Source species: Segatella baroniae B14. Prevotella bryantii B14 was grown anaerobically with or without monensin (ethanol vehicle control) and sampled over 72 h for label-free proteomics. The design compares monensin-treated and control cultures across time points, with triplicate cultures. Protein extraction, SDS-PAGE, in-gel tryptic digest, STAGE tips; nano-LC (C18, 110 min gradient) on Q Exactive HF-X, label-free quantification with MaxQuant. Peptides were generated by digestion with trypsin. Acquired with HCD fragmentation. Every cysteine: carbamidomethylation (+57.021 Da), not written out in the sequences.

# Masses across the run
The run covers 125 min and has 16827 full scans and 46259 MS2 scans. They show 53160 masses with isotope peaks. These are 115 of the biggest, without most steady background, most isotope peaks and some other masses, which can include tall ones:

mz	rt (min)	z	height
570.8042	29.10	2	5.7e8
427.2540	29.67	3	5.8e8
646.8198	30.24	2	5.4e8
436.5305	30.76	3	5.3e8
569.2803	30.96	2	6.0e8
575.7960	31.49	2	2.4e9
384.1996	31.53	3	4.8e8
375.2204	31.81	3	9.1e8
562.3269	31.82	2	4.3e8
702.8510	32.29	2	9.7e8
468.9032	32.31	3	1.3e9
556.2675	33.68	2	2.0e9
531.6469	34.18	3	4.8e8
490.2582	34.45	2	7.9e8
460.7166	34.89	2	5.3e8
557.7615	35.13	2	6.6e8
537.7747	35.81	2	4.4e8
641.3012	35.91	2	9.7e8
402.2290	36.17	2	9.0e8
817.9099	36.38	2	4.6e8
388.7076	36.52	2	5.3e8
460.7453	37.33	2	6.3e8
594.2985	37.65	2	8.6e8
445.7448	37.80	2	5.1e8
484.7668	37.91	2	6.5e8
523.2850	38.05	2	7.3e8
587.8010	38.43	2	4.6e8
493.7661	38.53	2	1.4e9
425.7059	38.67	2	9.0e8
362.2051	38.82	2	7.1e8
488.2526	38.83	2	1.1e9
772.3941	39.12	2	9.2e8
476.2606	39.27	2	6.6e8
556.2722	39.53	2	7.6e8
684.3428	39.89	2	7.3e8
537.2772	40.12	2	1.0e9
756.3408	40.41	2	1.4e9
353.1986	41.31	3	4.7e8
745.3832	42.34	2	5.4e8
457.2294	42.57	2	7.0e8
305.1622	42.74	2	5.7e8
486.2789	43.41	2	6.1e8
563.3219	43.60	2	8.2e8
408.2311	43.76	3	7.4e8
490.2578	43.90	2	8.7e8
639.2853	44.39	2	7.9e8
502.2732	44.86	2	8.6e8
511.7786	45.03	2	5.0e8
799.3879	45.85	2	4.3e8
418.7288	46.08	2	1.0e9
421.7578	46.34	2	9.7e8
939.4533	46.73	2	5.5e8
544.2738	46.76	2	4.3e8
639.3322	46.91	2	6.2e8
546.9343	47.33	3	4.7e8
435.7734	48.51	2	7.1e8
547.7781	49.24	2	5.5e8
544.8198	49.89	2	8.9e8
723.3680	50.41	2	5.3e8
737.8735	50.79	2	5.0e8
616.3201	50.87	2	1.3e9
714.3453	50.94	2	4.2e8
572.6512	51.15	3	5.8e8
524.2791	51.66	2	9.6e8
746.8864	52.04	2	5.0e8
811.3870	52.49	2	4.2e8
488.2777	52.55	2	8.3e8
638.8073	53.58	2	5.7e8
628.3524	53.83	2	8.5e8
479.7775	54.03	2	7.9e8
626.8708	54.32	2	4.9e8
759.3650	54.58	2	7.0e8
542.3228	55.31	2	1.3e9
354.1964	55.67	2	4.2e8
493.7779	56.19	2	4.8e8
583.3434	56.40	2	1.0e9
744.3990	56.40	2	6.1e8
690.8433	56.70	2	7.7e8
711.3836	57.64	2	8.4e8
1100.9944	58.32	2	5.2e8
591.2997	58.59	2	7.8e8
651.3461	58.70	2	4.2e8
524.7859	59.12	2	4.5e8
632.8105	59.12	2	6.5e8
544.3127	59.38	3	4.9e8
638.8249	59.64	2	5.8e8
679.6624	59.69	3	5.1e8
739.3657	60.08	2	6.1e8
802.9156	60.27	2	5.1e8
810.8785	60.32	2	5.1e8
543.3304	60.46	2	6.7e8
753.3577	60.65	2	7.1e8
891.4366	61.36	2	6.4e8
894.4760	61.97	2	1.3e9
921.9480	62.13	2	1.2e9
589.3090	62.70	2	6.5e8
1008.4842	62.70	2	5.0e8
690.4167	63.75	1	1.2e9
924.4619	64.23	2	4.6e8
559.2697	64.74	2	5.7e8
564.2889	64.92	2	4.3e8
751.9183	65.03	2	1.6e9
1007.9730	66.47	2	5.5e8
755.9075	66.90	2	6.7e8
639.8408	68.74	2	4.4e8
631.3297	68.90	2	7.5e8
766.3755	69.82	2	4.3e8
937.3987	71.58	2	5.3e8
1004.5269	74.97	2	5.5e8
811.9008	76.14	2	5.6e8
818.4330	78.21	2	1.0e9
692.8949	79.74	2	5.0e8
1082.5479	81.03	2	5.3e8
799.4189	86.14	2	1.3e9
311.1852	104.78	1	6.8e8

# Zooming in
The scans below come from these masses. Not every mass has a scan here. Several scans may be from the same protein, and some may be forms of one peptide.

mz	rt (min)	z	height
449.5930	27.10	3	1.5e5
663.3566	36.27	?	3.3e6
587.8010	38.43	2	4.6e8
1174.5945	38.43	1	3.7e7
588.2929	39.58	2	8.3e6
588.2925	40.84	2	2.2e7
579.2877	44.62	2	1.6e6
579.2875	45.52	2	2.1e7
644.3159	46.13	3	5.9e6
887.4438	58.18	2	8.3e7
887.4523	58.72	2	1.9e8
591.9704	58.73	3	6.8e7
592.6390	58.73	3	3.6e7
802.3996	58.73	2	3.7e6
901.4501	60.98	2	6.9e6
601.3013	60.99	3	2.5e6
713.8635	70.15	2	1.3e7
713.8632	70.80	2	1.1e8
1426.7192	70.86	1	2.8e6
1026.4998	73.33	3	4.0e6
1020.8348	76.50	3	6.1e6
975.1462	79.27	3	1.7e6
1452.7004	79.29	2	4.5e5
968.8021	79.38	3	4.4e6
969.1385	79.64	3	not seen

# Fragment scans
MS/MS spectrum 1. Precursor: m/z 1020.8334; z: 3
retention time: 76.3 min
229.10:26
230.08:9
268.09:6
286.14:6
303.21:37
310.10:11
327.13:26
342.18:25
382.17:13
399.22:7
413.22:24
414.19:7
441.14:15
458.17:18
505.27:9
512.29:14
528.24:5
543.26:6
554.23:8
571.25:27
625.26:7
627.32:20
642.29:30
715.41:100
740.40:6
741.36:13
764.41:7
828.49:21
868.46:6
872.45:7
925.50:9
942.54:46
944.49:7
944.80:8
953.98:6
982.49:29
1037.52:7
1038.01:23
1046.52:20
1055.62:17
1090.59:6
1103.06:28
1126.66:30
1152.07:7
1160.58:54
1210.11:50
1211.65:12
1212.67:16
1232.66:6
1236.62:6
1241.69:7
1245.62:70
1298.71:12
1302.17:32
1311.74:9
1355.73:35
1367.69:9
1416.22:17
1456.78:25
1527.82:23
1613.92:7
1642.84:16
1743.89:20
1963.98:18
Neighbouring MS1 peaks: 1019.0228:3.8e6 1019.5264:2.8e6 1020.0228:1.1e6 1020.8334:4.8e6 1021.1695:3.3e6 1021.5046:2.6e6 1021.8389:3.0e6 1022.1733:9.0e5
Fragment ions: y2 = 303.21 | y4 = 505.27 | y6 = 715.41 | y7 = 828.49 | y8 = 942.54 | y9 = 1055.62 | y10 = 1126.66 | y11 = 1241.69 | y12 = 1298.71 | y13 = 1355.73 | y14 = 1456.78 | y15 = 1527.82 | y15++ = 764.41 | y16 = 1642.84 | y17 = 1743.89 | y17++ = 872.45 | y18++ = 953.98 | y19 = 1963.98 | y19++ = 982.49 | y20++ = 1046.52 | y21++ = 1103.06 | y22++ = 1160.58 | y23++ = 1210.11 | y24++ = 1245.62 | y25++ = 1302.17 | y26++ = 1367.69 | y27++ = 1416.22 | b2 = 230.08 | b3 = 327.13 | b4 = 458.17 | b5 = 571.25 | b6 = 642.29 | b7 = 741.36 | y8-NH3 = 925.50 | y20-H2O++ = 1037.52 | y20-NH3++ = 1038.01 | y22-NH3++ = 1152.07 | y24-H2O++ = 1236.62 | b3-NH3 = 310.10 | b4-NH3 = 441.14 | b5-NH3 = 554.23 | b6-NH3 = 625.26 | a5 = 543.26 | int PM = 229.10 | int AVD = 286.14 | int PML = 342.18 | int LAVD = 399.22 | int PMLA = 413.22 | int PMLAV = 512.29 | int PMLAVD = 627.32
Best match: NDPMLAVDIQGYTDATGGDAINLPLSDKR (very strong, 99%)
Source protein: Immunogenic 23 kDa lipoprotein PG3 (PBR_1942, D8DWB4, Segatella baroniae)

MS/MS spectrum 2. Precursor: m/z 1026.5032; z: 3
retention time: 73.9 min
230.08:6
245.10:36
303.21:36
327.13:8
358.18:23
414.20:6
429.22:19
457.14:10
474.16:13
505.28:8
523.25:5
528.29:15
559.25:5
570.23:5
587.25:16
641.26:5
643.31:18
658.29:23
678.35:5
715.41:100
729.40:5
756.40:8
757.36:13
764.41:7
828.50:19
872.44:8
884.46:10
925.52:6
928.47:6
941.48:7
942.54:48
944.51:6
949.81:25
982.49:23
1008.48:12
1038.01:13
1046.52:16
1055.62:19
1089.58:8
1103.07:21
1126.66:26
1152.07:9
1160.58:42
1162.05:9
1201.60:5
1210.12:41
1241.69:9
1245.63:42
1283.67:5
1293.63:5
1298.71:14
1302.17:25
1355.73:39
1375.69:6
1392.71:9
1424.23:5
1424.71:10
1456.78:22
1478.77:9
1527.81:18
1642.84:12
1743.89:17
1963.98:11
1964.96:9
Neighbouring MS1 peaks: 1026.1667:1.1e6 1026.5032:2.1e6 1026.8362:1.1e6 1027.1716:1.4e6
Fragment ions: y2 = 303.21 | y4 = 505.28 | y6 = 715.41 | y7 = 828.50 | y8 = 942.54 | y9 = 1055.62 | y10 = 1126.66 | y11 = 1241.69 | y12 = 1298.71 | y13 = 1355.73 | y14 = 1456.78 | y15 = 1527.81 | y15++ = 764.41 | y16 = 1642.84 | y17 = 1743.89 | y19 = 1963.98 | y19++ = 982.49 | y20++ = 1046.52 | y21++ = 1103.07 | y22++ = 1160.58 | y23++ = 1210.12 | y24++ = 1245.63 | y25++ = 1302.17 | y26++ = 1375.69 | y27++ = 1424.23 | y27+++ = 949.81 | b2 = 230.08 | b3 = 327.13 | b4 = 474.16 | b5 = 587.25 | b6 = 658.29 | b7 = 757.36 | y8-NH3 = 925.52 | y20-NH3++ = 1038.01 | y22-NH3++ = 1152.07 | y23-NH3++ = 1201.60 | b4-NH3 = 457.14 | b5-CH4SO = 523.25 | b5-NH3 = 570.23 | b6-NH3 = 641.26 | a5 = 559.25 | int PM(ox) = 245.10 | int PM(ox)L = 358.18 | int DIQG = 414.20 | int PM(ox)LA = 429.22 | int PM(ox)LAV = 528.29 | int PM(ox)LAVD = 643.31
Best match: NDPM(ox)LAVDIQGYTDATGGDAINLPLSDKR via the M+1 peak (very strong, 99%)
Source protein: Immunogenic 23 kDa lipoprotein PG3 (PBR_1942, D8DWB4, Segatella baroniae)

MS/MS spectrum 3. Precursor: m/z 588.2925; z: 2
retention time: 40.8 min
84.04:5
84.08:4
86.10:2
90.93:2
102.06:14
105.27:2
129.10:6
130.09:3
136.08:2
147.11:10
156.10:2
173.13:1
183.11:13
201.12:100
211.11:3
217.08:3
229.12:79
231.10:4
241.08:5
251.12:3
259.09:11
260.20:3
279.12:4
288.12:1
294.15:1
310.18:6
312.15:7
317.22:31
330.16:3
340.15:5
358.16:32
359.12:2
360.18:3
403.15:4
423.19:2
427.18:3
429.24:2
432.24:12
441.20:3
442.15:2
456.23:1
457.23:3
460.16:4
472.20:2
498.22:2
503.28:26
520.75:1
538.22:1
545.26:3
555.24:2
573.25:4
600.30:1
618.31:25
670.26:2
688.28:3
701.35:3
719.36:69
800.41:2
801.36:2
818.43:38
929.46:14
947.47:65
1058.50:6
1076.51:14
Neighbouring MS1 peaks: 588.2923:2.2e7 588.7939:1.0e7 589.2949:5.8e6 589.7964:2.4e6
Fragment ions: y1 = 147.11 | y2 = 260.20 | y3 = 317.22 | y4 = 432.24 | y5 = 503.28 | y6 = 618.31 | y7 = 719.36 | y7++ = 360.18 | y8 = 818.43 | y9 = 947.47 | y10 = 1076.51 | b2 = 229.12 | b3 = 358.16 | y1-H2O = 129.10 | y1-NH3 = 130.09 | y6-H2O = 600.30 | y7-H2O = 701.35 | y8-H2O = 800.41 | y9-H2O = 929.46 | y10-H2O = 1058.50 | b2-H2O = 211.11 | b3-H2O = 340.15 | a2 = 201.12 | a3 = 330.16 | int TD = 217.08 | int EE-CO = 231.10 | int EE-H2O = 241.08 | int EE = 259.09 | int TDA = 288.12 | int DAN(deam)G = 359.12 | int TDAN(deam) = 403.15 | E-H2O immonium = 84.04 | K-NH3 immonium = 84.08 | L/I immonium = 86.10 | E immonium = 102.06
Best match: VEEVTDAN(deam)GLK (very strong, 99%)
Source protein: Immunogenic 23 kDa lipoprotein PG3 (PBR_1942, D8DWB4, Segatella baroniae)

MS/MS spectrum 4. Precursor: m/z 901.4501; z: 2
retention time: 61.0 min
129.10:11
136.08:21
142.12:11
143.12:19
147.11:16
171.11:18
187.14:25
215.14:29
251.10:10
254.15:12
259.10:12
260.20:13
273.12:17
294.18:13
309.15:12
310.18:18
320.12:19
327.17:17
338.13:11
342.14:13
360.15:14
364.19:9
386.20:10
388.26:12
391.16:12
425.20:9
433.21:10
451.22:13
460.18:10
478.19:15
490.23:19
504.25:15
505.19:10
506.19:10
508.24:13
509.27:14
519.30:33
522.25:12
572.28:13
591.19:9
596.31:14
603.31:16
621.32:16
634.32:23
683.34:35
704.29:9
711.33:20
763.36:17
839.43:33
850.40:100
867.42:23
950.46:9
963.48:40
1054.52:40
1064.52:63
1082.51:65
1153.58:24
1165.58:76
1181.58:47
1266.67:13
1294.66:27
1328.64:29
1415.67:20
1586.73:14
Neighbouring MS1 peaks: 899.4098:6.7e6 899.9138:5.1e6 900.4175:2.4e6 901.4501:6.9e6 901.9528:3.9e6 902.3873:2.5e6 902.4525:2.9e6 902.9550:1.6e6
Fragment ions: y1 = 147.11 | y2 = 294.18 | y4 = 509.27 | y5 = 596.31 | y6 = 683.34 | y8 = 839.43 | y10 = 1082.51 | y11 = 1181.58 | y12 = 1294.66 | b2 = 171.11 | b5 = 508.24 | b6 = 621.32 | b9 = 963.48 | y1-H2O = 129.10 | y9-NH3 = 950.46 | b4-H2O = 327.17 | b5-H2O = 490.23 | b6-H2O = 603.31 | a2 = 143.12 | int SSY-H2O = 320.12 | int SSY = 338.13 | int SYL = 364.19 | int SSYL = 451.22 | Y immonium = 136.08
Best match: AVSSYLVS(fo)QGVSSSQFK (strong, 85%)
Source protein: Immunogenic 23 kDa lipoprotein PG3 (PBR_1942, D8DWB4, Segatella baroniae)

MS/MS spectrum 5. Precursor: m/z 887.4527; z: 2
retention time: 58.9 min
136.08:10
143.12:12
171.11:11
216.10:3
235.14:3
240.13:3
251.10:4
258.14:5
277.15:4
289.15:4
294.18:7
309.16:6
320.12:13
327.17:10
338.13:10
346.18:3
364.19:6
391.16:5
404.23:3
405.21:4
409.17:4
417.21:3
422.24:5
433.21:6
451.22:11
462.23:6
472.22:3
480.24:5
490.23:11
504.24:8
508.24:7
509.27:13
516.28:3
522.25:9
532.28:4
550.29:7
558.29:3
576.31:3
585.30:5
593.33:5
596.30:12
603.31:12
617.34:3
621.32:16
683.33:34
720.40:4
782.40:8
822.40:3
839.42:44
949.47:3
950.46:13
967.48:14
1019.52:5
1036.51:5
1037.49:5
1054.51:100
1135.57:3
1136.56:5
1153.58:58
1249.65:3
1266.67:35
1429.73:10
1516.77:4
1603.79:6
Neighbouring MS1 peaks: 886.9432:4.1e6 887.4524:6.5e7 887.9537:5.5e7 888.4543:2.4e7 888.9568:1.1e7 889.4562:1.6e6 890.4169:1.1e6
Compared with scan 4, this peptide measures about 27.99 Da lighter. Recurring here: that scan's b2, b5, b6, y2, y4, y5, y6 and y8. Shifted by that mass: that scan's y10 to 1054.51, y11 to 1153.58, y12 to 1266.67.
Fragment ions: y2 = 294.18 | y3 = 422.24 | y4 = 509.27 | y5 = 596.30 | y6 = 683.33 | y7 = 782.40 | y8 = 839.42 | y9 = 967.48 | y10 = 1054.51 | y11 = 1153.58 | y12 = 1266.67 | y13 = 1429.73 | y14 = 1516.77 | y15 = 1603.79 | b2 = 171.11 | b3 = 258.14 | b5 = 508.24 | b6 = 621.32 | b7 = 720.40 | y2-NH3 = 277.15 | y3-H2O = 404.23 | y3-NH3 = 405.21 | y8-NH3 = 822.40 | y9-H2O = 949.47 | y9-NH3 = 950.46 | y10-H2O = 1036.51 | y10-NH3 = 1037.49 | y11-H2O = 1135.57 | y11-NH3 = 1136.56 | y12-NH3 = 1249.65 | b3-H2O = 240.13 | b4-H2O = 327.17 | b5-H2O = 490.23 | b6-H2O = 603.31 | a2 = 143.12 | a5 = 480.24 | a6 = 593.33 | int SQ = 216.10 | int SY = 251.10 | int SSY-H2O = 320.12 | int SSY = 338.13 | int SYL-H2O = 346.18 | int SYL = 364.19 | int SSYL = 451.22 | Y immonium = 136.08
Best match: AVSSYLVSQGVSSSQFK (very strong, 99%)
Source protein: Immunogenic 23 kDa lipoprotein PG3 (PBR_1942, D8DWB4, Segatella baroniae)

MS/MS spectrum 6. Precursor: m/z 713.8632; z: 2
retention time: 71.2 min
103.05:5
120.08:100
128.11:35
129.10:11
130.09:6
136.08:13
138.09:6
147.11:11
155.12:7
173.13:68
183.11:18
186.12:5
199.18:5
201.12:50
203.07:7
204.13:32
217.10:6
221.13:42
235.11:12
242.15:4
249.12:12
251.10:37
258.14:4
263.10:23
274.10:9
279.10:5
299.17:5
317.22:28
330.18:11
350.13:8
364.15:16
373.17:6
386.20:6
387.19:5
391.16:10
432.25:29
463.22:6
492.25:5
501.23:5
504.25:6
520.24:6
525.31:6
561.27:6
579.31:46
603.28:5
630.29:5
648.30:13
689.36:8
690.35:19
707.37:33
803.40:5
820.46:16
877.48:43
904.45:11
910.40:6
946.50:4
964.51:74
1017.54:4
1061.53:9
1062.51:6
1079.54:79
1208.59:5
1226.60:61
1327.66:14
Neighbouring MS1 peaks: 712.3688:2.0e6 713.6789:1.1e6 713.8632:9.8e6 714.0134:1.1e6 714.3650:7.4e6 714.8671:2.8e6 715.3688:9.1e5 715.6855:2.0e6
Fragment ions: y1 = 147.11 | y2 = 204.13 | y3 = 317.22 | y4 = 432.25 | y5 = 579.31 | y6 = 707.37 | y7 = 820.46 | y8 = 877.48 | y9 = 964.51 | y10 = 1079.54 | y11 = 1226.60 | y12 = 1327.66 | b2 = 201.12 | b4 = 463.22 | y1-H2O = 129.10 | y1-NH3 = 130.09 | y2-H2O = 186.12 | y6-H2O = 689.36 | y6-NH3 = 690.35 | y9-H2O = 946.50 | y10-H2O = 1061.53 | y10-NH3 = 1062.51 | y11-H2O = 1208.59 | b2-H2O = 183.11 | b3-H2O = 330.18 | a2 = 173.13 | int DS = 203.07 | int TF-CO = 221.13 | int FD-CO = 235.11 | int LQ = 242.15 | int TF = 249.12 | int SGL = 258.14 | int FD = 263.10 | int GLQ = 299.17 | int FDS = 350.13 | int TFD = 364.15 | int DSGL = 373.17 | int SGLQ = 386.20 | int QFD = 391.16 | int LQFD = 504.25 | F immonium = 120.08
Best match: VTFDSGLQFDLGK (very strong, 99%)
Source protein: Immunogenic 23 kDa lipoprotein PG3 (PBR_1942, D8DWB4, Segatella baroniae)

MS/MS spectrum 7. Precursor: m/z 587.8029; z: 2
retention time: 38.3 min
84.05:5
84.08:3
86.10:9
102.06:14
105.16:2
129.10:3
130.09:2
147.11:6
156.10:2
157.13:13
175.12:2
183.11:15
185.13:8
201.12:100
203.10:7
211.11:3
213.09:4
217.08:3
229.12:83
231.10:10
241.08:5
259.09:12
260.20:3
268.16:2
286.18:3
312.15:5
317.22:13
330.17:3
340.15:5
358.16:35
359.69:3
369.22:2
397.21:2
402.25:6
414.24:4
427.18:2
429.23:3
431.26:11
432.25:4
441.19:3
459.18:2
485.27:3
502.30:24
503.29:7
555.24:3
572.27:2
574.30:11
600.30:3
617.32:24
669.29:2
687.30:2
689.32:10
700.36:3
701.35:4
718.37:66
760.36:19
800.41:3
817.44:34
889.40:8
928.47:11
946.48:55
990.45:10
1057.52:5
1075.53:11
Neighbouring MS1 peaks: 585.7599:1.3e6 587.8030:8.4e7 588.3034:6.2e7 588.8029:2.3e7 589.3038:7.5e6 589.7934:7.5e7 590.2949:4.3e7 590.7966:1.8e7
Compared with scan 3, the neutral mass is about 0.98 Da lighter. Recurring here: scan 3's b2, b3, y1, y2 and y3. Moved by the same mass, divided by the ion's charge: that scan's y4 to 431.26, y5 to 502.30, y6 to 617.32, y7 to 718.37, y7++ to 359.69.
Fragment ions: y1 = 147.11 | y2 = 260.20 | y3 = 317.22 | y4 = 431.26 | y5 = 502.30 | y6 = 617.32 | y7 = 718.37 | y7++ = 359.69 | y8 = 817.44 | y9 = 946.48 | y10 = 1075.53 | b2 = 229.12 | b3 = 358.16 | y1-H2O = 129.10 | y1-NH3 = 130.09 | y4-NH3 = 414.24 | y5-NH3 = 485.27 | y6-NH3 = 600.30 | y7-H2O = 700.36 | y7-NH3 = 701.35 | y8-NH3 = 800.41 | y9-H2O = 928.47 | y10-H2O = 1057.52 | b2-H2O = 211.11 | b3-H2O = 340.15 | a2 = 201.12 | a3 = 330.17 | int TD = 217.08 | int EE-CO = 231.10 | int EE-H2O = 241.08 | int EE = 259.09 | E-H2O immonium = 84.05 | K-NH3 immonium = 84.08 | L/I immonium = 86.10 | E immonium = 102.06
Best match: VEEVTDANGLK (very strong, 99%)
Source protein: Immunogenic 23 kDa lipoprotein PG3 (PBR_1942, D8DWB4, Segatella baroniae)
Probably co-isolated: ALTEADGDLNR, charge 2, m/z 587.79; its peaks: y1 = 175.12 | b2 = 185.13 | b3 = 286.18 | y3 = 402.25 | y5 = 574.30 | y6 = 689.32 | y7 = 760.36 | y8 = 889.40 | y9 = 990.45

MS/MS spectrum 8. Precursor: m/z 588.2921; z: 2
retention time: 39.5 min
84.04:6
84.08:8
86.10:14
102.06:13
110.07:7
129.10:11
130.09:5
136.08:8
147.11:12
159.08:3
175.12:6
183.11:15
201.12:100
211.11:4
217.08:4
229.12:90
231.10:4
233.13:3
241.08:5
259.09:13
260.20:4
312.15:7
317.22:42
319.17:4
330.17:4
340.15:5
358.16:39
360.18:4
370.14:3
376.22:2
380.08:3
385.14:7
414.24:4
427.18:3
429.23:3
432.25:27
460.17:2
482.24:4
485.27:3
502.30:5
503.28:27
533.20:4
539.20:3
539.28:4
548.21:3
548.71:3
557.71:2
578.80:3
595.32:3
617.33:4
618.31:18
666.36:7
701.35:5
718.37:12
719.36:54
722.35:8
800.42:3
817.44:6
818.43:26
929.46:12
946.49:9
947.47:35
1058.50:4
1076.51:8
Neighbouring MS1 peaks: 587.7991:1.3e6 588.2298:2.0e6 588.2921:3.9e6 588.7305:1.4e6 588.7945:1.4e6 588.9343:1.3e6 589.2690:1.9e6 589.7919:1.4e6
The same precursor as scan 3. The peaks in common include that scan's y4, y5, y6, y7, y7++, y8, y9 and y10.
Fragment ions: y1 = 147.11 | y2 = 260.20 | y3 = 317.22 | y4 = 432.25 | y5 = 503.28 | y6 = 618.31 | y7 = 719.36 | y7++ = 360.18 | y8 = 818.43 | y9 = 947.47 | y10 = 1076.51 | b2 = 229.12 | b3 = 358.16 | y1-H2O = 129.10 | y1-NH3 = 130.09 | y4-H2O = 414.24 | y7-H2O = 701.35 | y8-H2O = 800.42 | y9-H2O = 929.46 | y10-H2O = 1058.50 | b2-H2O = 211.11 | b3-H2O = 340.15 | a2 = 201.12 | a3 = 330.17 | int TD = 217.08 | int EE-CO = 231.10 | int EE-H2O = 241.08 | int EE = 259.09 | E-H2O immonium = 84.04 | K-NH3 immonium = 84.08 | L/I immonium = 86.10 | E immonium = 102.06
Best match: VEEVTDAN(deam)GLK (very strong, 99%)
Source protein: Immunogenic 23 kDa lipoprotein PG3 (PBR_1942, D8DWB4, Segatella baroniae)

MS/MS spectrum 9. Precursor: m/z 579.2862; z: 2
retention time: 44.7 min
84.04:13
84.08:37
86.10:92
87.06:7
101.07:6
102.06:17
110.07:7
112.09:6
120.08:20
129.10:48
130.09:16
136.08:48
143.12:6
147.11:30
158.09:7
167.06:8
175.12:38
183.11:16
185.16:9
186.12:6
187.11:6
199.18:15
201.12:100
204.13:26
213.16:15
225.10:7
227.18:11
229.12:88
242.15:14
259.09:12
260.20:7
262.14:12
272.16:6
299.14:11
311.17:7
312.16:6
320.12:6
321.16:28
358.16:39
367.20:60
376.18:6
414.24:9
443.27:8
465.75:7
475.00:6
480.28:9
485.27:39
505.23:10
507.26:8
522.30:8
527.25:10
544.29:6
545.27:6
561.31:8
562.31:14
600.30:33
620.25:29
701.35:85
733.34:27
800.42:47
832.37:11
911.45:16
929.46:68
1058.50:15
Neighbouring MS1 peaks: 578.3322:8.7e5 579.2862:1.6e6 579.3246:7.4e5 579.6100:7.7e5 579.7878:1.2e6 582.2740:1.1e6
Against scan 7, the neutral mass is about 17.03 Da lighter. Shared peaks include scan 7's b2, b3, y1 and y2. Moved by the same mass: scan 7's y4 to 414.24, y5 to 485.27, y6 to 600.30, y7 to 701.35, y8 to 800.42.
Fragment ions: y1 = 147.11 | y2 = 260.20 | y4 = 414.24 | y5 = 485.27 | y6 = 600.30 | y7 = 701.35 | y8 = 800.42 | y9 = 929.46 | y10 = 1058.50 | b2 = 229.12 | b3 = 358.16 | y1-H2O = 129.10 | y1-NH3 = 130.09 | y9-H2O = 911.45 | a2 = 201.12 | int EE = 259.09 | E-H2O immonium = 84.04 | K-NH3 immonium = 84.08 | L/I immonium = 86.10 | E immonium = 102.06
Best match: VEEVTDAN(-nh3)GLK (moderate, 70%)
Source protein: Immunogenic 23 kDa lipoprotein PG3 (PBR_1942, D8DWB4, Segatella baroniae), if the peptide is right

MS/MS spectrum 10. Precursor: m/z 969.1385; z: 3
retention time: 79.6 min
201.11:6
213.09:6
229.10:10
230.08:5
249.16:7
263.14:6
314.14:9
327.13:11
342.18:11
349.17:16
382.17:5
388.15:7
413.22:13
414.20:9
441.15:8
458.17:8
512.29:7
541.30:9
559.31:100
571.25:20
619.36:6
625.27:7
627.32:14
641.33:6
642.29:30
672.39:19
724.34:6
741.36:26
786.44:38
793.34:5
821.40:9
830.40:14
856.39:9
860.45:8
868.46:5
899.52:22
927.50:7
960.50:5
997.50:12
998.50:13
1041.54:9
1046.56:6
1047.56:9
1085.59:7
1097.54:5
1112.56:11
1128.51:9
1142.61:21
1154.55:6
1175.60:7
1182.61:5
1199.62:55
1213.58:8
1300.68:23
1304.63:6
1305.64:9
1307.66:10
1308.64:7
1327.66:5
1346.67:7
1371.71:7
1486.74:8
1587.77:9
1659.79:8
Fragment ions: y3 = 349.17 | y5 = 559.31 | y6 = 672.39 | y7 = 786.44 | y8 = 899.52 | y10 = 1085.59 | y11 = 1142.61 | y12 = 1199.62 | y13 = 1300.68 | y14 = 1371.71 | y15 = 1486.74 | y16 = 1587.77 | b2 = 230.08 | b3 = 327.13 | b4 = 458.17 | b5 = 571.25 | b6 = 642.29 | b7 = 741.36 | b8 = 856.39 | b10 = 1097.54 | b11 = 1154.55 | y5-H2O = 541.30 | y12-NH3 = 1182.61 | b4-NH3 = 441.15 | b6-NH3 = 625.27 | b7-NH3 = 724.34 | int PM-CO = 201.11 | int DP = 213.09 | int PM = 229.10 | int PML = 342.18 | int DIQG = 414.20 | int PMLAV = 512.29 | int PMLAVD = 627.32
Best match: NDPMLAVDIQGYTDATGGDAINLPLSDK via the M+1 peak (very strong, 99%)
Source protein: Immunogenic 23 kDa lipoprotein PG3 (PBR_1942, D8DWB4, Segatella baroniae)

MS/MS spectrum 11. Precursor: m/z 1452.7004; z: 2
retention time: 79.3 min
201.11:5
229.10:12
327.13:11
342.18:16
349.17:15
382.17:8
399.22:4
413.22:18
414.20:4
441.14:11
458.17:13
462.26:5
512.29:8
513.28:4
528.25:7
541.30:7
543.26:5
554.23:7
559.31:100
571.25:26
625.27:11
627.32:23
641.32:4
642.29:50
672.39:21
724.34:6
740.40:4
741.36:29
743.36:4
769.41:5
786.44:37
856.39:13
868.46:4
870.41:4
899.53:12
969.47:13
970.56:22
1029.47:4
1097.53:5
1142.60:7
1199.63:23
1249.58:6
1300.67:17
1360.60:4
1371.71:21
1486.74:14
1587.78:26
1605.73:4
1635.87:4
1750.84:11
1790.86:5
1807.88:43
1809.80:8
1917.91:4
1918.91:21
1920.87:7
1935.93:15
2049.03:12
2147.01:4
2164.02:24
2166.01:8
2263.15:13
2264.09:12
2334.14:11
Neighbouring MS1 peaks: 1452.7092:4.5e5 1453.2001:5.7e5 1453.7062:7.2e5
Relative to scan 1, this peptide measures about 156.09 Da lighter. The peaks in common include scan 1's b3, b4, b5, b6 and b7. Moved by the same mass: that scan's y4 to 349.17 (y3 here), y6 to 559.31 (y5 here), y7 to 672.39 (y6 here), y8 to 786.44 (y7 here), y9 to 899.53 (y8 here).
Fragment ions: y3 = 349.17 | y4 = 462.26 | y5 = 559.31 | y6 = 672.39 | y7 = 786.44 | y8 = 899.53 | y9 = 970.56 | y11 = 1142.60 | y12 = 1199.63 | y13 = 1300.67 | y14 = 1371.71 | y15 = 1486.74 | y16 = 1587.78 | y17 = 1750.84 | y18 = 1807.88 | y19 = 1935.93 | y20 = 2049.03 | y21 = 2164.02 | y23 = 2334.14 | b3 = 327.13 | b4 = 458.17 | b5 = 571.25 | b6 = 642.29 | b7 = 741.36 | b8 = 856.39 | b9 = 969.47 | b10 = 1097.53 | y5-H2O = 541.30 | y7-NH3 = 769.41 | y18-NH3 = 1790.86 | y19-H2O = 1917.91 | y19-NH3 = 1918.91 | y21-NH3 = 2147.01 | b4-NH3 = 441.14 | b5-NH3 = 554.23 | b6-NH3 = 625.27 | b7-NH3 = 724.34 | a5 = 543.26 | int PM-CO = 201.11 | int PM = 229.10 | int PML = 342.18 | int LAVD = 399.22 | int PMLA = 413.22 | int PMLAV = 512.29 | int PMLAVD = 627.32
Best match: NDPMLAVDIQGYTDATGGDAINLPLSDK (very strong, 99%)
Source protein: Immunogenic 23 kDa lipoprotein PG3 (PBR_1942, D8DWB4, Segatella baroniae)

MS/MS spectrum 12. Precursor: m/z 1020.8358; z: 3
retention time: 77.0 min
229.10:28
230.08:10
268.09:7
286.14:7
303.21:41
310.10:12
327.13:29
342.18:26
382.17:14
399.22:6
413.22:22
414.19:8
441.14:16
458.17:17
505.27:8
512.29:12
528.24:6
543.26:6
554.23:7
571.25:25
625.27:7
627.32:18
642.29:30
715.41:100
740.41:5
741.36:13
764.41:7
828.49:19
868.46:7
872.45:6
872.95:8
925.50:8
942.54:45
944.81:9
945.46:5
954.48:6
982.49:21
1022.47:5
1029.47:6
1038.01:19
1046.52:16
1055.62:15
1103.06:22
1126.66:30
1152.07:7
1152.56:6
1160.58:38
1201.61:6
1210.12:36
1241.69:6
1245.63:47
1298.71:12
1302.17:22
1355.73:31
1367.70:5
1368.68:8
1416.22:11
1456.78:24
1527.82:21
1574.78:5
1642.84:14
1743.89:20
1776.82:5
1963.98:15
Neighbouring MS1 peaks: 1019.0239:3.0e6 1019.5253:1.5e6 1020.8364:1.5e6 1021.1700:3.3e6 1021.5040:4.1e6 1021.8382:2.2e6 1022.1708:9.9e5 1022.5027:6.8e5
The same precursor as scan 1. Recurring here: that scan's y20++, y21++, y22++, y23++, y24++, y25++, y26++ and y27++.
Fragment ions: y2 = 303.21 | y4 = 505.27 | y6 = 715.41 | y7 = 828.49 | y8 = 942.54 | y9 = 1055.62 | y10 = 1126.66 | y11 = 1241.69 | y12 = 1298.71 | y13 = 1355.73 | y14 = 1456.78 | y15 = 1527.82 | y15++ = 764.41 | y16 = 1642.84 | y17 = 1743.89 | y17++ = 872.45 | y19 = 1963.98 | y19++ = 982.49 | y20++ = 1046.52 | y21++ = 1103.06 | y22++ = 1160.58 | y23++ = 1210.12 | y24++ = 1245.63 | y25++ = 1302.17 | y26++ = 1367.70 | y27++ = 1416.22 | b2 = 230.08 | b3 = 327.13 | b4 = 458.17 | b5 = 571.25 | b6 = 642.29 | b7 = 741.36 | y8-NH3 = 925.50 | y18-NH3++ = 945.46 | y20-NH3++ = 1038.01 | y22-NH3++ = 1152.07 | b3-NH3 = 310.10 | b4-NH3 = 441.14 | b5-NH3 = 554.23 | b6-NH3 = 625.27 | a5 = 543.26 | int PM = 229.10 | int AVD = 286.14 | int PML = 342.18 | int LAVD = 399.22 | int PMLA = 413.22 | int PMLAV = 512.29 | int PMLAVD = 627.32 | y17++ M+1 = 872.95
Best match: NDPMLAVDIQGYTDATGGDAINLPLSDKR (very strong, 99%)
Source protein: Immunogenic 23 kDa lipoprotein PG3 (PBR_1942, D8DWB4, Segatella baroniae)

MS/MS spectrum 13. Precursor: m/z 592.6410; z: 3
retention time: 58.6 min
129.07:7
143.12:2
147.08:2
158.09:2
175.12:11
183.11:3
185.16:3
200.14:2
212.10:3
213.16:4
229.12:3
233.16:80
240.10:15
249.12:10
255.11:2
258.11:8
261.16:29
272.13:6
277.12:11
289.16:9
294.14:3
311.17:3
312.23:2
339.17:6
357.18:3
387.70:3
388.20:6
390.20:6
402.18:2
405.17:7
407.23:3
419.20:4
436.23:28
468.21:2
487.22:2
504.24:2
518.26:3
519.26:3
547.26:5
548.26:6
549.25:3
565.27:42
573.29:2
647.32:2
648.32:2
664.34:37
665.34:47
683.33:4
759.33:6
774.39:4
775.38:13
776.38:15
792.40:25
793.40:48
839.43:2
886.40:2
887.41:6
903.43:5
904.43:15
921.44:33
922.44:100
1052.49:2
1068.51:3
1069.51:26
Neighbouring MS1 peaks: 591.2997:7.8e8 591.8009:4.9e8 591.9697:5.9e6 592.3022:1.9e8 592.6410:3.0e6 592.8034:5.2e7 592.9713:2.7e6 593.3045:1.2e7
Fragment ions: y6 = 683.33 | y8 = 839.43 | y15-H2O++ = 793.40 | a2 = 143.12
Best match: AVSSYLVSQGVSSSQFK via the M+2 peak (very weak, 35%)
Source protein: Immunogenic 23 kDa lipoprotein PG3 (PBR_1942, D8DWB4, Segatella baroniae), if the peptide is right

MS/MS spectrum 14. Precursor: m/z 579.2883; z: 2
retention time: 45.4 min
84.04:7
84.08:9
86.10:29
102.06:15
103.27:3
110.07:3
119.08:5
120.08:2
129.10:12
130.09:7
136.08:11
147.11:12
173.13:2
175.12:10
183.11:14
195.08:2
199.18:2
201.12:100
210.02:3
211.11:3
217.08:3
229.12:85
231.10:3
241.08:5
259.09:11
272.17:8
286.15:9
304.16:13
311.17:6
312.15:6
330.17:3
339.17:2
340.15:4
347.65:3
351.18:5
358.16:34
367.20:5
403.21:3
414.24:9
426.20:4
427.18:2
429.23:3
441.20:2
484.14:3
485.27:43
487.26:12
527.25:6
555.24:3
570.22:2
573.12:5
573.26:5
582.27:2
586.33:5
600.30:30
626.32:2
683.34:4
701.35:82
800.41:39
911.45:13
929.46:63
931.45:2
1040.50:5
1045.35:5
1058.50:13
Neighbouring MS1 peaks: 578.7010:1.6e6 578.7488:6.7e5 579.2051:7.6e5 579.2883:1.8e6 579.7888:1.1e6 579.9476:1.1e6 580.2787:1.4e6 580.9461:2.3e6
Against scan 7, the neutral mass is about 17.03 Da lighter. Shared peaks include scan 7's b2, b3 and y1. Moved by the same mass, divided by the ion's charge: scan 7's y4 to 414.24, y5 to 485.27, y6 to 600.30, y7 to 701.35, y7++ to 351.18.
Fragment ions: y1 = 147.11 | y4 = 414.24 | y5 = 485.27 | y6 = 600.30 | y7 = 701.35 | y7++ = 351.18 | y8 = 800.41 | y9 = 929.46 | y10 = 1058.50 | b2 = 229.12 | b3 = 358.16 | y1-H2O = 129.10 | y1-NH3 = 130.09 | y7-H2O = 683.34 | y9-H2O = 911.45 | y10-H2O = 1040.50 | b2-H2O = 211.11 | b3-H2O = 340.15 | a2 = 201.12 | a3 = 330.17 | int TD = 217.08 | int EE-CO = 231.10 | int EE-H2O = 241.08 | int EE = 259.09 | int AN(-nh3)GL = 339.17 | E-H2O immonium = 84.04 | K-NH3 immonium = 84.08 | L/I immonium = 86.10 | E immonium = 102.06
Best match: VEEVTDAN(-nh3)GLK (moderate, 70%)
Source protein: Immunogenic 23 kDa lipoprotein PG3 (PBR_1942, D8DWB4, Segatella baroniae), if the peptide is right

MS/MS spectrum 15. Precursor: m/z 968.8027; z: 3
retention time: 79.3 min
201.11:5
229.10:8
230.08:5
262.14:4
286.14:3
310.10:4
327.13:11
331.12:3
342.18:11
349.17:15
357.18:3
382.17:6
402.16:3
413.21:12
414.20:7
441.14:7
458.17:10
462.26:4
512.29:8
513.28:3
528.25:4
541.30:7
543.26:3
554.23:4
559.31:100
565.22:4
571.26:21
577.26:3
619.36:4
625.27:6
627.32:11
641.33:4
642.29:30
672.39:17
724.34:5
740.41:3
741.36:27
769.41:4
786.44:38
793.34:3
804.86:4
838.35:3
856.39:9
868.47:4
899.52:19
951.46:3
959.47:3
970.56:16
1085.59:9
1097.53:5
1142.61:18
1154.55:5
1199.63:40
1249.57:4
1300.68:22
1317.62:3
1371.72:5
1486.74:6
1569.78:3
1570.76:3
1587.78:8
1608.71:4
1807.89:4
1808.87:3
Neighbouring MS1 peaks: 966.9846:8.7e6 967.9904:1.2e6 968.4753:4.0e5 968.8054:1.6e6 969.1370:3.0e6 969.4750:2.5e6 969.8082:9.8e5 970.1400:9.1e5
The same neutral mass as scan 11, in a different charge state and at about the same time. Shared peaks include that scan's y9, y11, y12, y13, y14, y15, y16 and y18.
Fragment ions: y2 = 262.14 | y3 = 349.17 | y4 = 462.26 | y5 = 559.31 | y6 = 672.39 | y7 = 786.44 | y8 = 899.52 | y9 = 970.56 | y10 = 1085.59 | y11 = 1142.61 | y12 = 1199.63 | y13 = 1300.68 | y14 = 1371.72 | y15 = 1486.74 | y16 = 1587.78 | y18 = 1807.89 | b2 = 230.08 | b3 = 327.13 | b4 = 458.17 | b5 = 571.26 | b6 = 642.29 | b7 = 741.36 | b8 = 856.39 | b10 = 1097.53 | b11 = 1154.55 | b12 = 1317.62 | y5-H2O = 541.30 | y7-NH3 = 769.41 | y16-H2O = 1569.78 | y16-NH3 = 1570.76 | y19-H2O++ = 959.47 | b3-NH3 = 310.10 | b4-NH3 = 441.14 | b5-NH3 = 554.23 | b6-NH3 = 625.27 | b9-H2O = 951.46 | a5 = 543.26 | int PM-CO = 201.11 | int PM = 229.10 | int AVD = 286.14 | int TGGD = 331.12 | int PML = 342.18 | int DIQ = 357.18 | int DIQG = 414.20 | int PMLAV = 512.29 | int PMLAVD = 627.32
Best match: NDPMLAVDIQGYTDATGGDAINLPLSDK (very strong, 99%)
Source protein: Immunogenic 23 kDa lipoprotein PG3 (PBR_1942, D8DWB4, Segatella baroniae)

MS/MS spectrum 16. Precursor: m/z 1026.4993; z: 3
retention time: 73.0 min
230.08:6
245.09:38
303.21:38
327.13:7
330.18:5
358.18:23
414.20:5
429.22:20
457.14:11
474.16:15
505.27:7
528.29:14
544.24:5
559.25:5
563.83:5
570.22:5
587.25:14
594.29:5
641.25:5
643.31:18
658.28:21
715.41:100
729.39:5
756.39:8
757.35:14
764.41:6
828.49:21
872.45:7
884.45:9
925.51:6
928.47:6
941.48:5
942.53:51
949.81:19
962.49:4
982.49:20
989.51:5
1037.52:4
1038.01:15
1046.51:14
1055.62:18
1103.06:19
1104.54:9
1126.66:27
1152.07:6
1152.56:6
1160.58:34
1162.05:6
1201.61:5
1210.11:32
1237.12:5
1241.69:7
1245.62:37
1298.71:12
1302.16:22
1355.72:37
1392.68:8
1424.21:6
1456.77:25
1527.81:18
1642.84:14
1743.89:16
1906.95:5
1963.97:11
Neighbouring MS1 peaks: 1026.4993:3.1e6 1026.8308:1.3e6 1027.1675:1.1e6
Fragment ions: y2 = 303.21 | y4 = 505.27 | y6 = 715.41 | y7 = 828.49 | y8 = 942.53 | y9 = 1055.62 | y10 = 1126.66 | y10++ = 563.83 | y11 = 1241.69 | y12 = 1298.71 | y13 = 1355.72 | y14 = 1456.77 | y15 = 1527.81 | y15++ = 764.41 | y16 = 1642.84 | y17 = 1743.89 | y17++ = 872.45 | y18 = 1906.95 | y19 = 1963.97 | y19++ = 982.49 | y20++ = 1046.51 | y21++ = 1103.06 | y22++ = 1160.58 | y23++ = 1210.11 | y24++ = 1245.62 | y25++ = 1302.16 | y27++ = 1424.21 | y27+++ = 949.81 | b2 = 230.08 | b3 = 327.13 | b4 = 474.16 | b5 = 587.25 | b6 = 658.28 | b7 = 757.35 | y8-NH3 = 925.51 | y20-H2O++ = 1037.52 | y20-NH3++ = 1038.01 | y24-NH3++ = 1237.12 | b4-NH3 = 457.14 | b5-NH3 = 570.22 | b6-CH4SO = 594.29 | a5 = 559.25 | int PM(ox) = 245.09 | int PM(ox)L = 358.18 | int DIQG = 414.20 | int PM(ox)LA = 429.22 | int PM(ox)LAV = 528.29 | int PM(ox)LAVD = 643.31
Best match: NDPM(ox)LAVDIQGYTDATGGDAINLPLSDKR via the M+1 peak (very strong, 98%)
Source protein: Immunogenic 23 kDa lipoprotein PG3 (PBR_1942, D8DWB4, Segatella baroniae)

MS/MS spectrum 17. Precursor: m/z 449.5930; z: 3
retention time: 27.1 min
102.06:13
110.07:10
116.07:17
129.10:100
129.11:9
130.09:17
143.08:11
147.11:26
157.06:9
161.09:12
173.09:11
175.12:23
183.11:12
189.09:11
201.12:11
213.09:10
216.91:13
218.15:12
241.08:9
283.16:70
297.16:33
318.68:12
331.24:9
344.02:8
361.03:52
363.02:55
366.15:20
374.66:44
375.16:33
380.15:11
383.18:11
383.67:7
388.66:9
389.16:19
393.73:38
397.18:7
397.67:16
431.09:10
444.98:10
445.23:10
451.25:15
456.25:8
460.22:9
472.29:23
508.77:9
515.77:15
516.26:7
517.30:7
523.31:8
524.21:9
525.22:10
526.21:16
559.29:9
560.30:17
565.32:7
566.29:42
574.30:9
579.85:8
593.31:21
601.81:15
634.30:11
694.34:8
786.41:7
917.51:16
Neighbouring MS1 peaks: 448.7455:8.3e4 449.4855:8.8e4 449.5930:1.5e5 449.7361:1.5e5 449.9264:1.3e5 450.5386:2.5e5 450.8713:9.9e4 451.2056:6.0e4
Fragment ions: y1 = 147.11 | y2 = 218.15 | y3 = 331.24 | y5 = 560.30 | y9 = 917.51 | y10++ = 523.31 | y11++ = 579.85 | b2 = 189.09 | b5 = 517.30 | b10++ = 508.77 | b11++ = 565.32 | y1-H2O = 129.10 | y1-NH3 = 130.09 | y2-NH3 = 201.12 | a2 = 161.09
Best match: STLKSAAKNDLAK (very strong, 99%)
Source protein: Immunogenic 23 kDa lipoprotein PG3 (PBR_1942, D8DWB4, Segatella baroniae)

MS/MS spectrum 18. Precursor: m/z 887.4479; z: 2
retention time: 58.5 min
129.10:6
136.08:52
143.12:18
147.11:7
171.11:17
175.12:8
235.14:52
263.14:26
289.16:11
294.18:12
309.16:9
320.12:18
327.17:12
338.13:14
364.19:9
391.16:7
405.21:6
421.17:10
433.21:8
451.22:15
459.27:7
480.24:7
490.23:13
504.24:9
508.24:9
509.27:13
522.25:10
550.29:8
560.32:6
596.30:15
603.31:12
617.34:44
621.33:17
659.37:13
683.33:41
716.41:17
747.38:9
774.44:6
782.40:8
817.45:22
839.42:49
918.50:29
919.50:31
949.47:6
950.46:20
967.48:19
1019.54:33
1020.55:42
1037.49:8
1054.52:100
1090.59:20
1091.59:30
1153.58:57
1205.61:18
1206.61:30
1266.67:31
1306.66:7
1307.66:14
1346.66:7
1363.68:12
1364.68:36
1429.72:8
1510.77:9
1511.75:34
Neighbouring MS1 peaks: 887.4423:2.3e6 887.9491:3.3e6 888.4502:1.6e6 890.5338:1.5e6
The same precursor as scan 5 and at about the same time. Shared peaks include scan 5's y6, y7, y8, y9, y10, y11, y12 and y13.
Fragment ions: y1 = 147.11 | y2 = 294.18 | y4 = 509.27 | y5 = 596.30 | y6 = 683.33 | y7 = 782.40 | y8 = 839.42 | y9 = 967.48 | y10 = 1054.52 | y11 = 1153.58 | y12 = 1266.67 | y13 = 1429.72 | b2 = 171.11 | b5 = 508.24 | b6 = 621.33 | y1-H2O = 129.10 | y3-NH3 = 405.21 | y9-H2O = 949.47 | y9-NH3 = 950.46 | y10-NH3 = 1037.49 | b4-H2O = 327.17 | b5-H2O = 490.23 | b6-H2O = 603.31 | a2 = 143.12 | a5 = 480.24 | int SSY-H2O = 320.12 | int SSY = 338.13 | int SYL = 364.19 | int SSYL = 451.22 | Y immonium = 136.08
Best match: AVSSYLVSQGVSSSQFK (strong, 90%)
Source protein: Immunogenic 23 kDa lipoprotein PG3 (PBR_1942, D8DWB4, Segatella baroniae)
Probably co-isolated: YVFGTDATTTVGTAVNR, charge 2, m/z 886.94; its peaks: y1 = 175.12 | b2 = 263.14 | y2 = 289.16 | y4 = 459.27 | y5 = 560.32 | y6 = 617.34 | y7 = 716.41 | y8 = 817.45 | y9 = 918.50 | y10 = 1019.54 | y11 = 1090.59 | y12 = 1205.61 | y13 = 1306.66 | y14 = 1363.68

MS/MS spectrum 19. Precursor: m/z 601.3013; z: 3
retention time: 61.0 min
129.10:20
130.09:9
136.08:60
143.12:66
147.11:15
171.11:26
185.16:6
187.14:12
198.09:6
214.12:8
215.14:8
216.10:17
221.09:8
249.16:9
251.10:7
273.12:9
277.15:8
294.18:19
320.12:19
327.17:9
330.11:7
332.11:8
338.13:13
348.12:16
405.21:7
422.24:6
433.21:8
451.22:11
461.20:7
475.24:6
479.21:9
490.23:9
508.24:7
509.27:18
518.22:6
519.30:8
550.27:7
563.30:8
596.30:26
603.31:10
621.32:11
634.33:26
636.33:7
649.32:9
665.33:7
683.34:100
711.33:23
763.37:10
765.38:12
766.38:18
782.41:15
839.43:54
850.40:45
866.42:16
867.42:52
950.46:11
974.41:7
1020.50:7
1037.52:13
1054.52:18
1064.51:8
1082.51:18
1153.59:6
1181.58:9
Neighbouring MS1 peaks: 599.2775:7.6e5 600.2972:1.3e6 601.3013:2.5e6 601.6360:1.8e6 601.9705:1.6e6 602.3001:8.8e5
The same neutral mass as scan 4, at another charge and at about the same time. Recurring here: that scan's y1, y2, y4, y5, y6, y8, y10 and y11.
Fragment ions: y1 = 147.11 | y2 = 294.18 | y3 = 422.24 | y4 = 509.27 | y5 = 596.30 | y6 = 683.34 | y7 = 782.41 | y8 = 839.43 | y10 = 1082.51 | y11 = 1181.58 | b2 = 171.11 | b5 = 508.24 | b6 = 621.32 | b10 = 1020.50 | y1-H2O = 129.10 | y1-NH3 = 130.09 | y2-NH3 = 277.15 | y3-NH3 = 405.21 | y6-H2O = 665.33 | y7-NH3 = 765.38 | y9-NH3 = 950.46 | y9-H2O++ = 475.24 | y10-H2O = 1064.51 | b4-H2O = 327.17 | b5-H2O = 490.23 | b6-H2O = 603.31 | a2 = 143.12 | int SQ-H2O = 198.09 | int SQ = 216.10 | int SY = 251.10 | int SSY-H2O = 320.12 | int SSY = 338.13 | int SSYL = 451.22 | Y immonium = 136.08
Best match: AVSSYLVS(fo)QGVSSSQFK (strong, 90%)
Source protein: Immunogenic 23 kDa lipoprotein PG3 (PBR_1942, D8DWB4, Segatella baroniae)

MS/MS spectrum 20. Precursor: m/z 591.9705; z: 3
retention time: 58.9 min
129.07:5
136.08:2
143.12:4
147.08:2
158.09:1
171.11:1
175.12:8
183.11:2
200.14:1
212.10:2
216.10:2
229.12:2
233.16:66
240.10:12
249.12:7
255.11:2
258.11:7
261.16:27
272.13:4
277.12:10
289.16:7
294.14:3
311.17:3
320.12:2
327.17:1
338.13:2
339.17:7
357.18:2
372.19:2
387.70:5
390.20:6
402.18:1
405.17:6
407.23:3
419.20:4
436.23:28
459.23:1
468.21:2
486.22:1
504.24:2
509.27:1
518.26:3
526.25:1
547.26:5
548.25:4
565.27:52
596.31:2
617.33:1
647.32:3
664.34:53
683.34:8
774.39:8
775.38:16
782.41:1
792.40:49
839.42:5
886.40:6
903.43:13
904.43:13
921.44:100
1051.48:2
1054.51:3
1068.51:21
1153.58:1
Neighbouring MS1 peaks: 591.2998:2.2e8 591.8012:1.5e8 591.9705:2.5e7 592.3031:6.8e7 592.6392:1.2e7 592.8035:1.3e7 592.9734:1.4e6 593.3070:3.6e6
The same neutral mass as scan 5, at another charge and at about the same time. Shared peaks include that scan's b2, y4, y5, y6, y7, y8, y10 and y11.
Fragment ions: y4 = 509.27 | y5 = 596.31 | y6 = 683.34 | y7 = 782.41 | y8 = 839.42 | y10 = 1054.51 | y11 = 1153.58 | b2 = 171.11 | b4-H2O = 327.17 | a2 = 143.12 | Y immonium = 136.08
Best match: AVSSYLVSQGVSSSQFK (strong, 90%)
Source protein: Immunogenic 23 kDa lipoprotein PG3 (PBR_1942, D8DWB4, Segatella baroniae)
Probably co-isolated: LFEQVEFNR, charge 2, m/z 591.30; its peaks: y1 = 175.12 | b2 = 261.16 | y2 = 289.16 | b3 = 390.20 | y3 = 436.23 | b4 = 518.26 | y4 = 565.27 | b5 = 617.33 | y5 = 664.34 | y6 = 792.40 | y7 = 921.44 | y8 = 1068.51

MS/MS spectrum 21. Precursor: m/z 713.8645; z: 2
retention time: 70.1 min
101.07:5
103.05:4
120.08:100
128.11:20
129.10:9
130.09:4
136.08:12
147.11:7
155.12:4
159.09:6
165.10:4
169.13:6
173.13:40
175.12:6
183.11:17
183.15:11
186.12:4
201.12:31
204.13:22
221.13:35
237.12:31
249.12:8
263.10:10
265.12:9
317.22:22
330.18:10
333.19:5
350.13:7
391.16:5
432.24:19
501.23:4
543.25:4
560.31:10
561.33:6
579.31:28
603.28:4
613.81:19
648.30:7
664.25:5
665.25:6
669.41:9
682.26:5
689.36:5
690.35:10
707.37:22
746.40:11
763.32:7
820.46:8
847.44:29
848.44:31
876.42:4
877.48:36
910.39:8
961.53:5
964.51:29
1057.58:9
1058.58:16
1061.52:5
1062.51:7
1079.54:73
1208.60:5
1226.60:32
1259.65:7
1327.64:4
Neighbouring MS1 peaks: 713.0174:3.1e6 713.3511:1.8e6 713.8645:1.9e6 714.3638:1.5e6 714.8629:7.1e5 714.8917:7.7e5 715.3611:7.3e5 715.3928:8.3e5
The same precursor as scan 6. Shared peaks include scan 6's y5, y6, y7, y8, y9, y10, y11 and y12.
Fragment ions: y1 = 147.11 | y2 = 204.13 | y3 = 317.22 | y4 = 432.24 | y5 = 579.31 | y6 = 707.37 | y7 = 820.46 | y8 = 877.48 | y9 = 964.51 | y10 = 1079.54 | y11 = 1226.60 | y11++ = 613.81 | y12 = 1327.64 | b2 = 201.12 | y1-H2O = 129.10 | y1-NH3 = 130.09 | y2-H2O = 186.12 | y6-H2O = 689.36 | y6-NH3 = 690.35 | y10-H2O = 1061.52 | y10-NH3 = 1062.51 | y11-H2O = 1208.60 | b2-H2O = 183.11 | b3-H2O = 330.18 | a2 = 173.13 | int TF-CO = 221.13 | int TF = 249.12 | int FD = 263.10 | int FDS = 350.13 | int QFD = 391.16 | Q immonium = 101.07 | F immonium = 120.08
Best match: VTFDSGLQFDLGK (very strong, 99%)
Source protein: Immunogenic 23 kDa lipoprotein PG3 (PBR_1942, D8DWB4, Segatella baroniae)
Probably co-isolated: TYTDSNPVSNPITWNLSAR, charge 3, m/z 712.68; its peaks: y1 = 175.12 | b2 = 265.12 | y3 = 333.19 | y5 = 560.31 | b6 = 682.26 | y6 = 746.40 | y7 = 847.44 | y9 = 1057.58

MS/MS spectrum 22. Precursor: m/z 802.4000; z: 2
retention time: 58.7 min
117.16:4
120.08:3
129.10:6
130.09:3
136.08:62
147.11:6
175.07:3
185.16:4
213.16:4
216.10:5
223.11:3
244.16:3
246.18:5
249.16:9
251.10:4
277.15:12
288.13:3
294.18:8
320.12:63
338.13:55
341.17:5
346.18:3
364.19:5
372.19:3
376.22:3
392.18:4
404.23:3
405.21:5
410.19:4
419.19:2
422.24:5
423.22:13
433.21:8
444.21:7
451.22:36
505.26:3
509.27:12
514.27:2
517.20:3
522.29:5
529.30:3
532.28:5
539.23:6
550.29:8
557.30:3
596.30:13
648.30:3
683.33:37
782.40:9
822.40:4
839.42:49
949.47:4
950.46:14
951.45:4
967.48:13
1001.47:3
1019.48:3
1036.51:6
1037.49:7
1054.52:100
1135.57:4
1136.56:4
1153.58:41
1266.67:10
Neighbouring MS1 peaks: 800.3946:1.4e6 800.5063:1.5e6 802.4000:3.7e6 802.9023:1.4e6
Relative to scan 18, this peptide measures about 170.10 Da lighter. The peaks in common include scan 18's y5, y6, y7, y8, y9, y10, y11 and y12.
Fragment ions: y1 = 147.11 | y2 = 294.18 | y3 = 422.24 | y4 = 509.27 | y5 = 596.30 | y6 = 683.33 | y7 = 782.40 | y8 = 839.42 | y9 = 967.48 | y10 = 1054.52 | y11 = 1153.58 | y12 = 1266.67 | b2 = 175.07 | b3 = 338.13 | b4 = 451.22 | b5 = 550.29 | b8 = 822.40 | y1-H2O = 129.10 | y1-NH3 = 130.09 | y2-NH3 = 277.15 | y3-H2O = 404.23 | y3-NH3 = 405.21 | y9-H2O = 949.47 | y9-NH3 = 950.46 | y10-H2O = 1036.51 | y10-NH3 = 1037.49 | y11-H2O = 1135.57 | y11-NH3 = 1136.56 | b3-H2O = 320.12 | b4-H2O = 433.21 | b5-H2O = 532.28 | a4 = 423.22 | a5 = 522.29 | int LV-CO = 185.16 | int LV = 213.16 | int SQ = 216.10 | int SY-CO = 223.11 | int SY = 251.10 | int SYL-H2O = 346.18 | int SYL = 364.19 | int YLV = 376.22 | F immonium = 120.08 | Y immonium = 136.08
Best match: SSYLVSQGVSSSQFK (very strong, 99%)
Source protein: Immunogenic 23 kDa lipoprotein PG3 (PBR_1942, D8DWB4, Segatella baroniae)

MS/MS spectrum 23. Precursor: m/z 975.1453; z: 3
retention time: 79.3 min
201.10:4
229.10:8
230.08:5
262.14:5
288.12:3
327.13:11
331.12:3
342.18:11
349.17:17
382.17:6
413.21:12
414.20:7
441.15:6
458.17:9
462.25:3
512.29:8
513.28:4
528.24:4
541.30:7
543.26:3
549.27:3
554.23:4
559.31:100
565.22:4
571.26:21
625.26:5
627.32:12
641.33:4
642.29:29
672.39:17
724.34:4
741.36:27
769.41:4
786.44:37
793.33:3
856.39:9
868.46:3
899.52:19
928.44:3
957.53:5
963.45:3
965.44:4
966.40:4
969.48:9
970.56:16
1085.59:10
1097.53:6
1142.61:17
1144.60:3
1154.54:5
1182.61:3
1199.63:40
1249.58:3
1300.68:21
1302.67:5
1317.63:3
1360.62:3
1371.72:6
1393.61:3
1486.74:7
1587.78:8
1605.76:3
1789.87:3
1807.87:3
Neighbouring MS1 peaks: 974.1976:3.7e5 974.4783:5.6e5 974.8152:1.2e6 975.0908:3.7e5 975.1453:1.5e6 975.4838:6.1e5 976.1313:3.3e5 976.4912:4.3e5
Fragment ions: y2 = 262.14 | y3 = 349.17 | y4 = 462.25 | y5 = 559.31 | y6 = 672.39 | y7 = 786.44 | y8 = 899.52 | y9 = 970.56 | y10 = 1085.59 | y11 = 1142.61 | y12 = 1199.63 | y13 = 1300.68 | y14 = 1371.72 | y15 = 1486.74 | y16 = 1587.78 | y18 = 1807.87 | b2 = 230.08 | b3 = 327.13 | y5-H2O = 541.30 | y7-NH3 = 769.41 | y12-NH3 = 1182.61 | y18-H2O = 1789.87 | int TDA = 288.12 | int TGGD = 331.12 | int DIQG = 414.20
Best match: NDPM(ox)LAVDIQGYTDATGGDAINLPLSDK via the M+3 peak (strong, 85%)
Source protein: Immunogenic 23 kDa lipoprotein PG3 (PBR_1942, D8DWB4, Segatella baroniae)

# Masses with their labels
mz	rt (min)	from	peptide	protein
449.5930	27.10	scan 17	STLKSAAKNDLAK	Immunogenic 23 kDa lipoprotein PG3 (D8DWB4)
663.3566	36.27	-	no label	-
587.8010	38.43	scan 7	VEEVTDANGLK	Immunogenic 23 kDa lipoprotein PG3 (D8DWB4)
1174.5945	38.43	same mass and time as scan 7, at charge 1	VEEVTDANGLK	Immunogenic 23 kDa lipoprotein PG3 (D8DWB4)
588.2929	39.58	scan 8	VEEVTDAN(deam)GLK	Immunogenic 23 kDa lipoprotein PG3 (D8DWB4)
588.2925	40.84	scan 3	VEEVTDAN(deam)GLK	Immunogenic 23 kDa lipoprotein PG3 (D8DWB4)
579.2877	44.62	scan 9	VEEVTDAN(-nh3)GLK (uncertain)	Immunogenic 23 kDa lipoprotein PG3 (D8DWB4), if the peptide is right
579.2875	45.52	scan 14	VEEVTDAN(-nh3)GLK (uncertain)	Immunogenic 23 kDa lipoprotein PG3 (D8DWB4), if the peptide is right
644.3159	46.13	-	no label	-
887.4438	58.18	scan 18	AVSSYLVSQGVSSSQFK	Immunogenic 23 kDa lipoprotein PG3 (D8DWB4)
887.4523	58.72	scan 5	AVSSYLVSQGVSSSQFK	Immunogenic 23 kDa lipoprotein PG3 (D8DWB4)
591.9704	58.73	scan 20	AVSSYLVSQGVSSSQFK	Immunogenic 23 kDa lipoprotein PG3 (D8DWB4)
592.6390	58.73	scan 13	AVSSYLVSQGVSSSQFK via the M+2 peak (only a guess)	Immunogenic 23 kDa lipoprotein PG3 (D8DWB4), if the peptide is right
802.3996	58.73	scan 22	SSYLVSQGVSSSQFK	Immunogenic 23 kDa lipoprotein PG3 (D8DWB4)
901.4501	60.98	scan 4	AVSSYLVS(fo)QGVSSSQFK	Immunogenic 23 kDa lipoprotein PG3 (D8DWB4)
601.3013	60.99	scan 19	AVSSYLVS(fo)QGVSSSQFK	Immunogenic 23 kDa lipoprotein PG3 (D8DWB4)
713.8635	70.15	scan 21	VTFDSGLQFDLGK	Immunogenic 23 kDa lipoprotein PG3 (D8DWB4)
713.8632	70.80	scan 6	VTFDSGLQFDLGK	Immunogenic 23 kDa lipoprotein PG3 (D8DWB4)
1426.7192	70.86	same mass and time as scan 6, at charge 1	VTFDSGLQFDLGK	Immunogenic 23 kDa lipoprotein PG3 (D8DWB4)
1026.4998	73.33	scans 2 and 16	NDPM(ox)LAVDIQGYTDATGGDAINLPLSDKR via the M+1 peak	Immunogenic 23 kDa lipoprotein PG3 (D8DWB4)
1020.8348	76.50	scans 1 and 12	NDPMLAVDIQGYTDATGGDAINLPLSDKR	Immunogenic 23 kDa lipoprotein PG3 (D8DWB4)
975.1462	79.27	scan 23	NDPM(ox)LAVDIQGYTDATGGDAINLPLSDK via the M+3 peak	Immunogenic 23 kDa lipoprotein PG3 (D8DWB4)
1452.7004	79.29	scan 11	NDPMLAVDIQGYTDATGGDAINLPLSDK	Immunogenic 23 kDa lipoprotein PG3 (D8DWB4)
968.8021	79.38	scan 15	NDPMLAVDIQGYTDATGGDAINLPLSDK	Immunogenic 23 kDa lipoprotein PG3 (D8DWB4)
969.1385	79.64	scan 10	NDPMLAVDIQGYTDATGGDAINLPLSDK via the M+1 peak	Immunogenic 23 kDa lipoprotein PG3 (D8DWB4)

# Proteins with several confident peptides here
- Scans 1, 2, 3, 4, 5, 6, 7, 8, 10, 11, 12, 15, 16, 17, 18, 19, 20, 21, 22 and 23: 7 peptides of Immunogenic 23 kDa lipoprotein PG3 (PBR_1942, D8DWB4, Segatella baroniae). These scans cover residues 93-103, 107-132, 139-167 and 170-186 of its 229 residues. Scans 9, 13 and 14 may belong here too.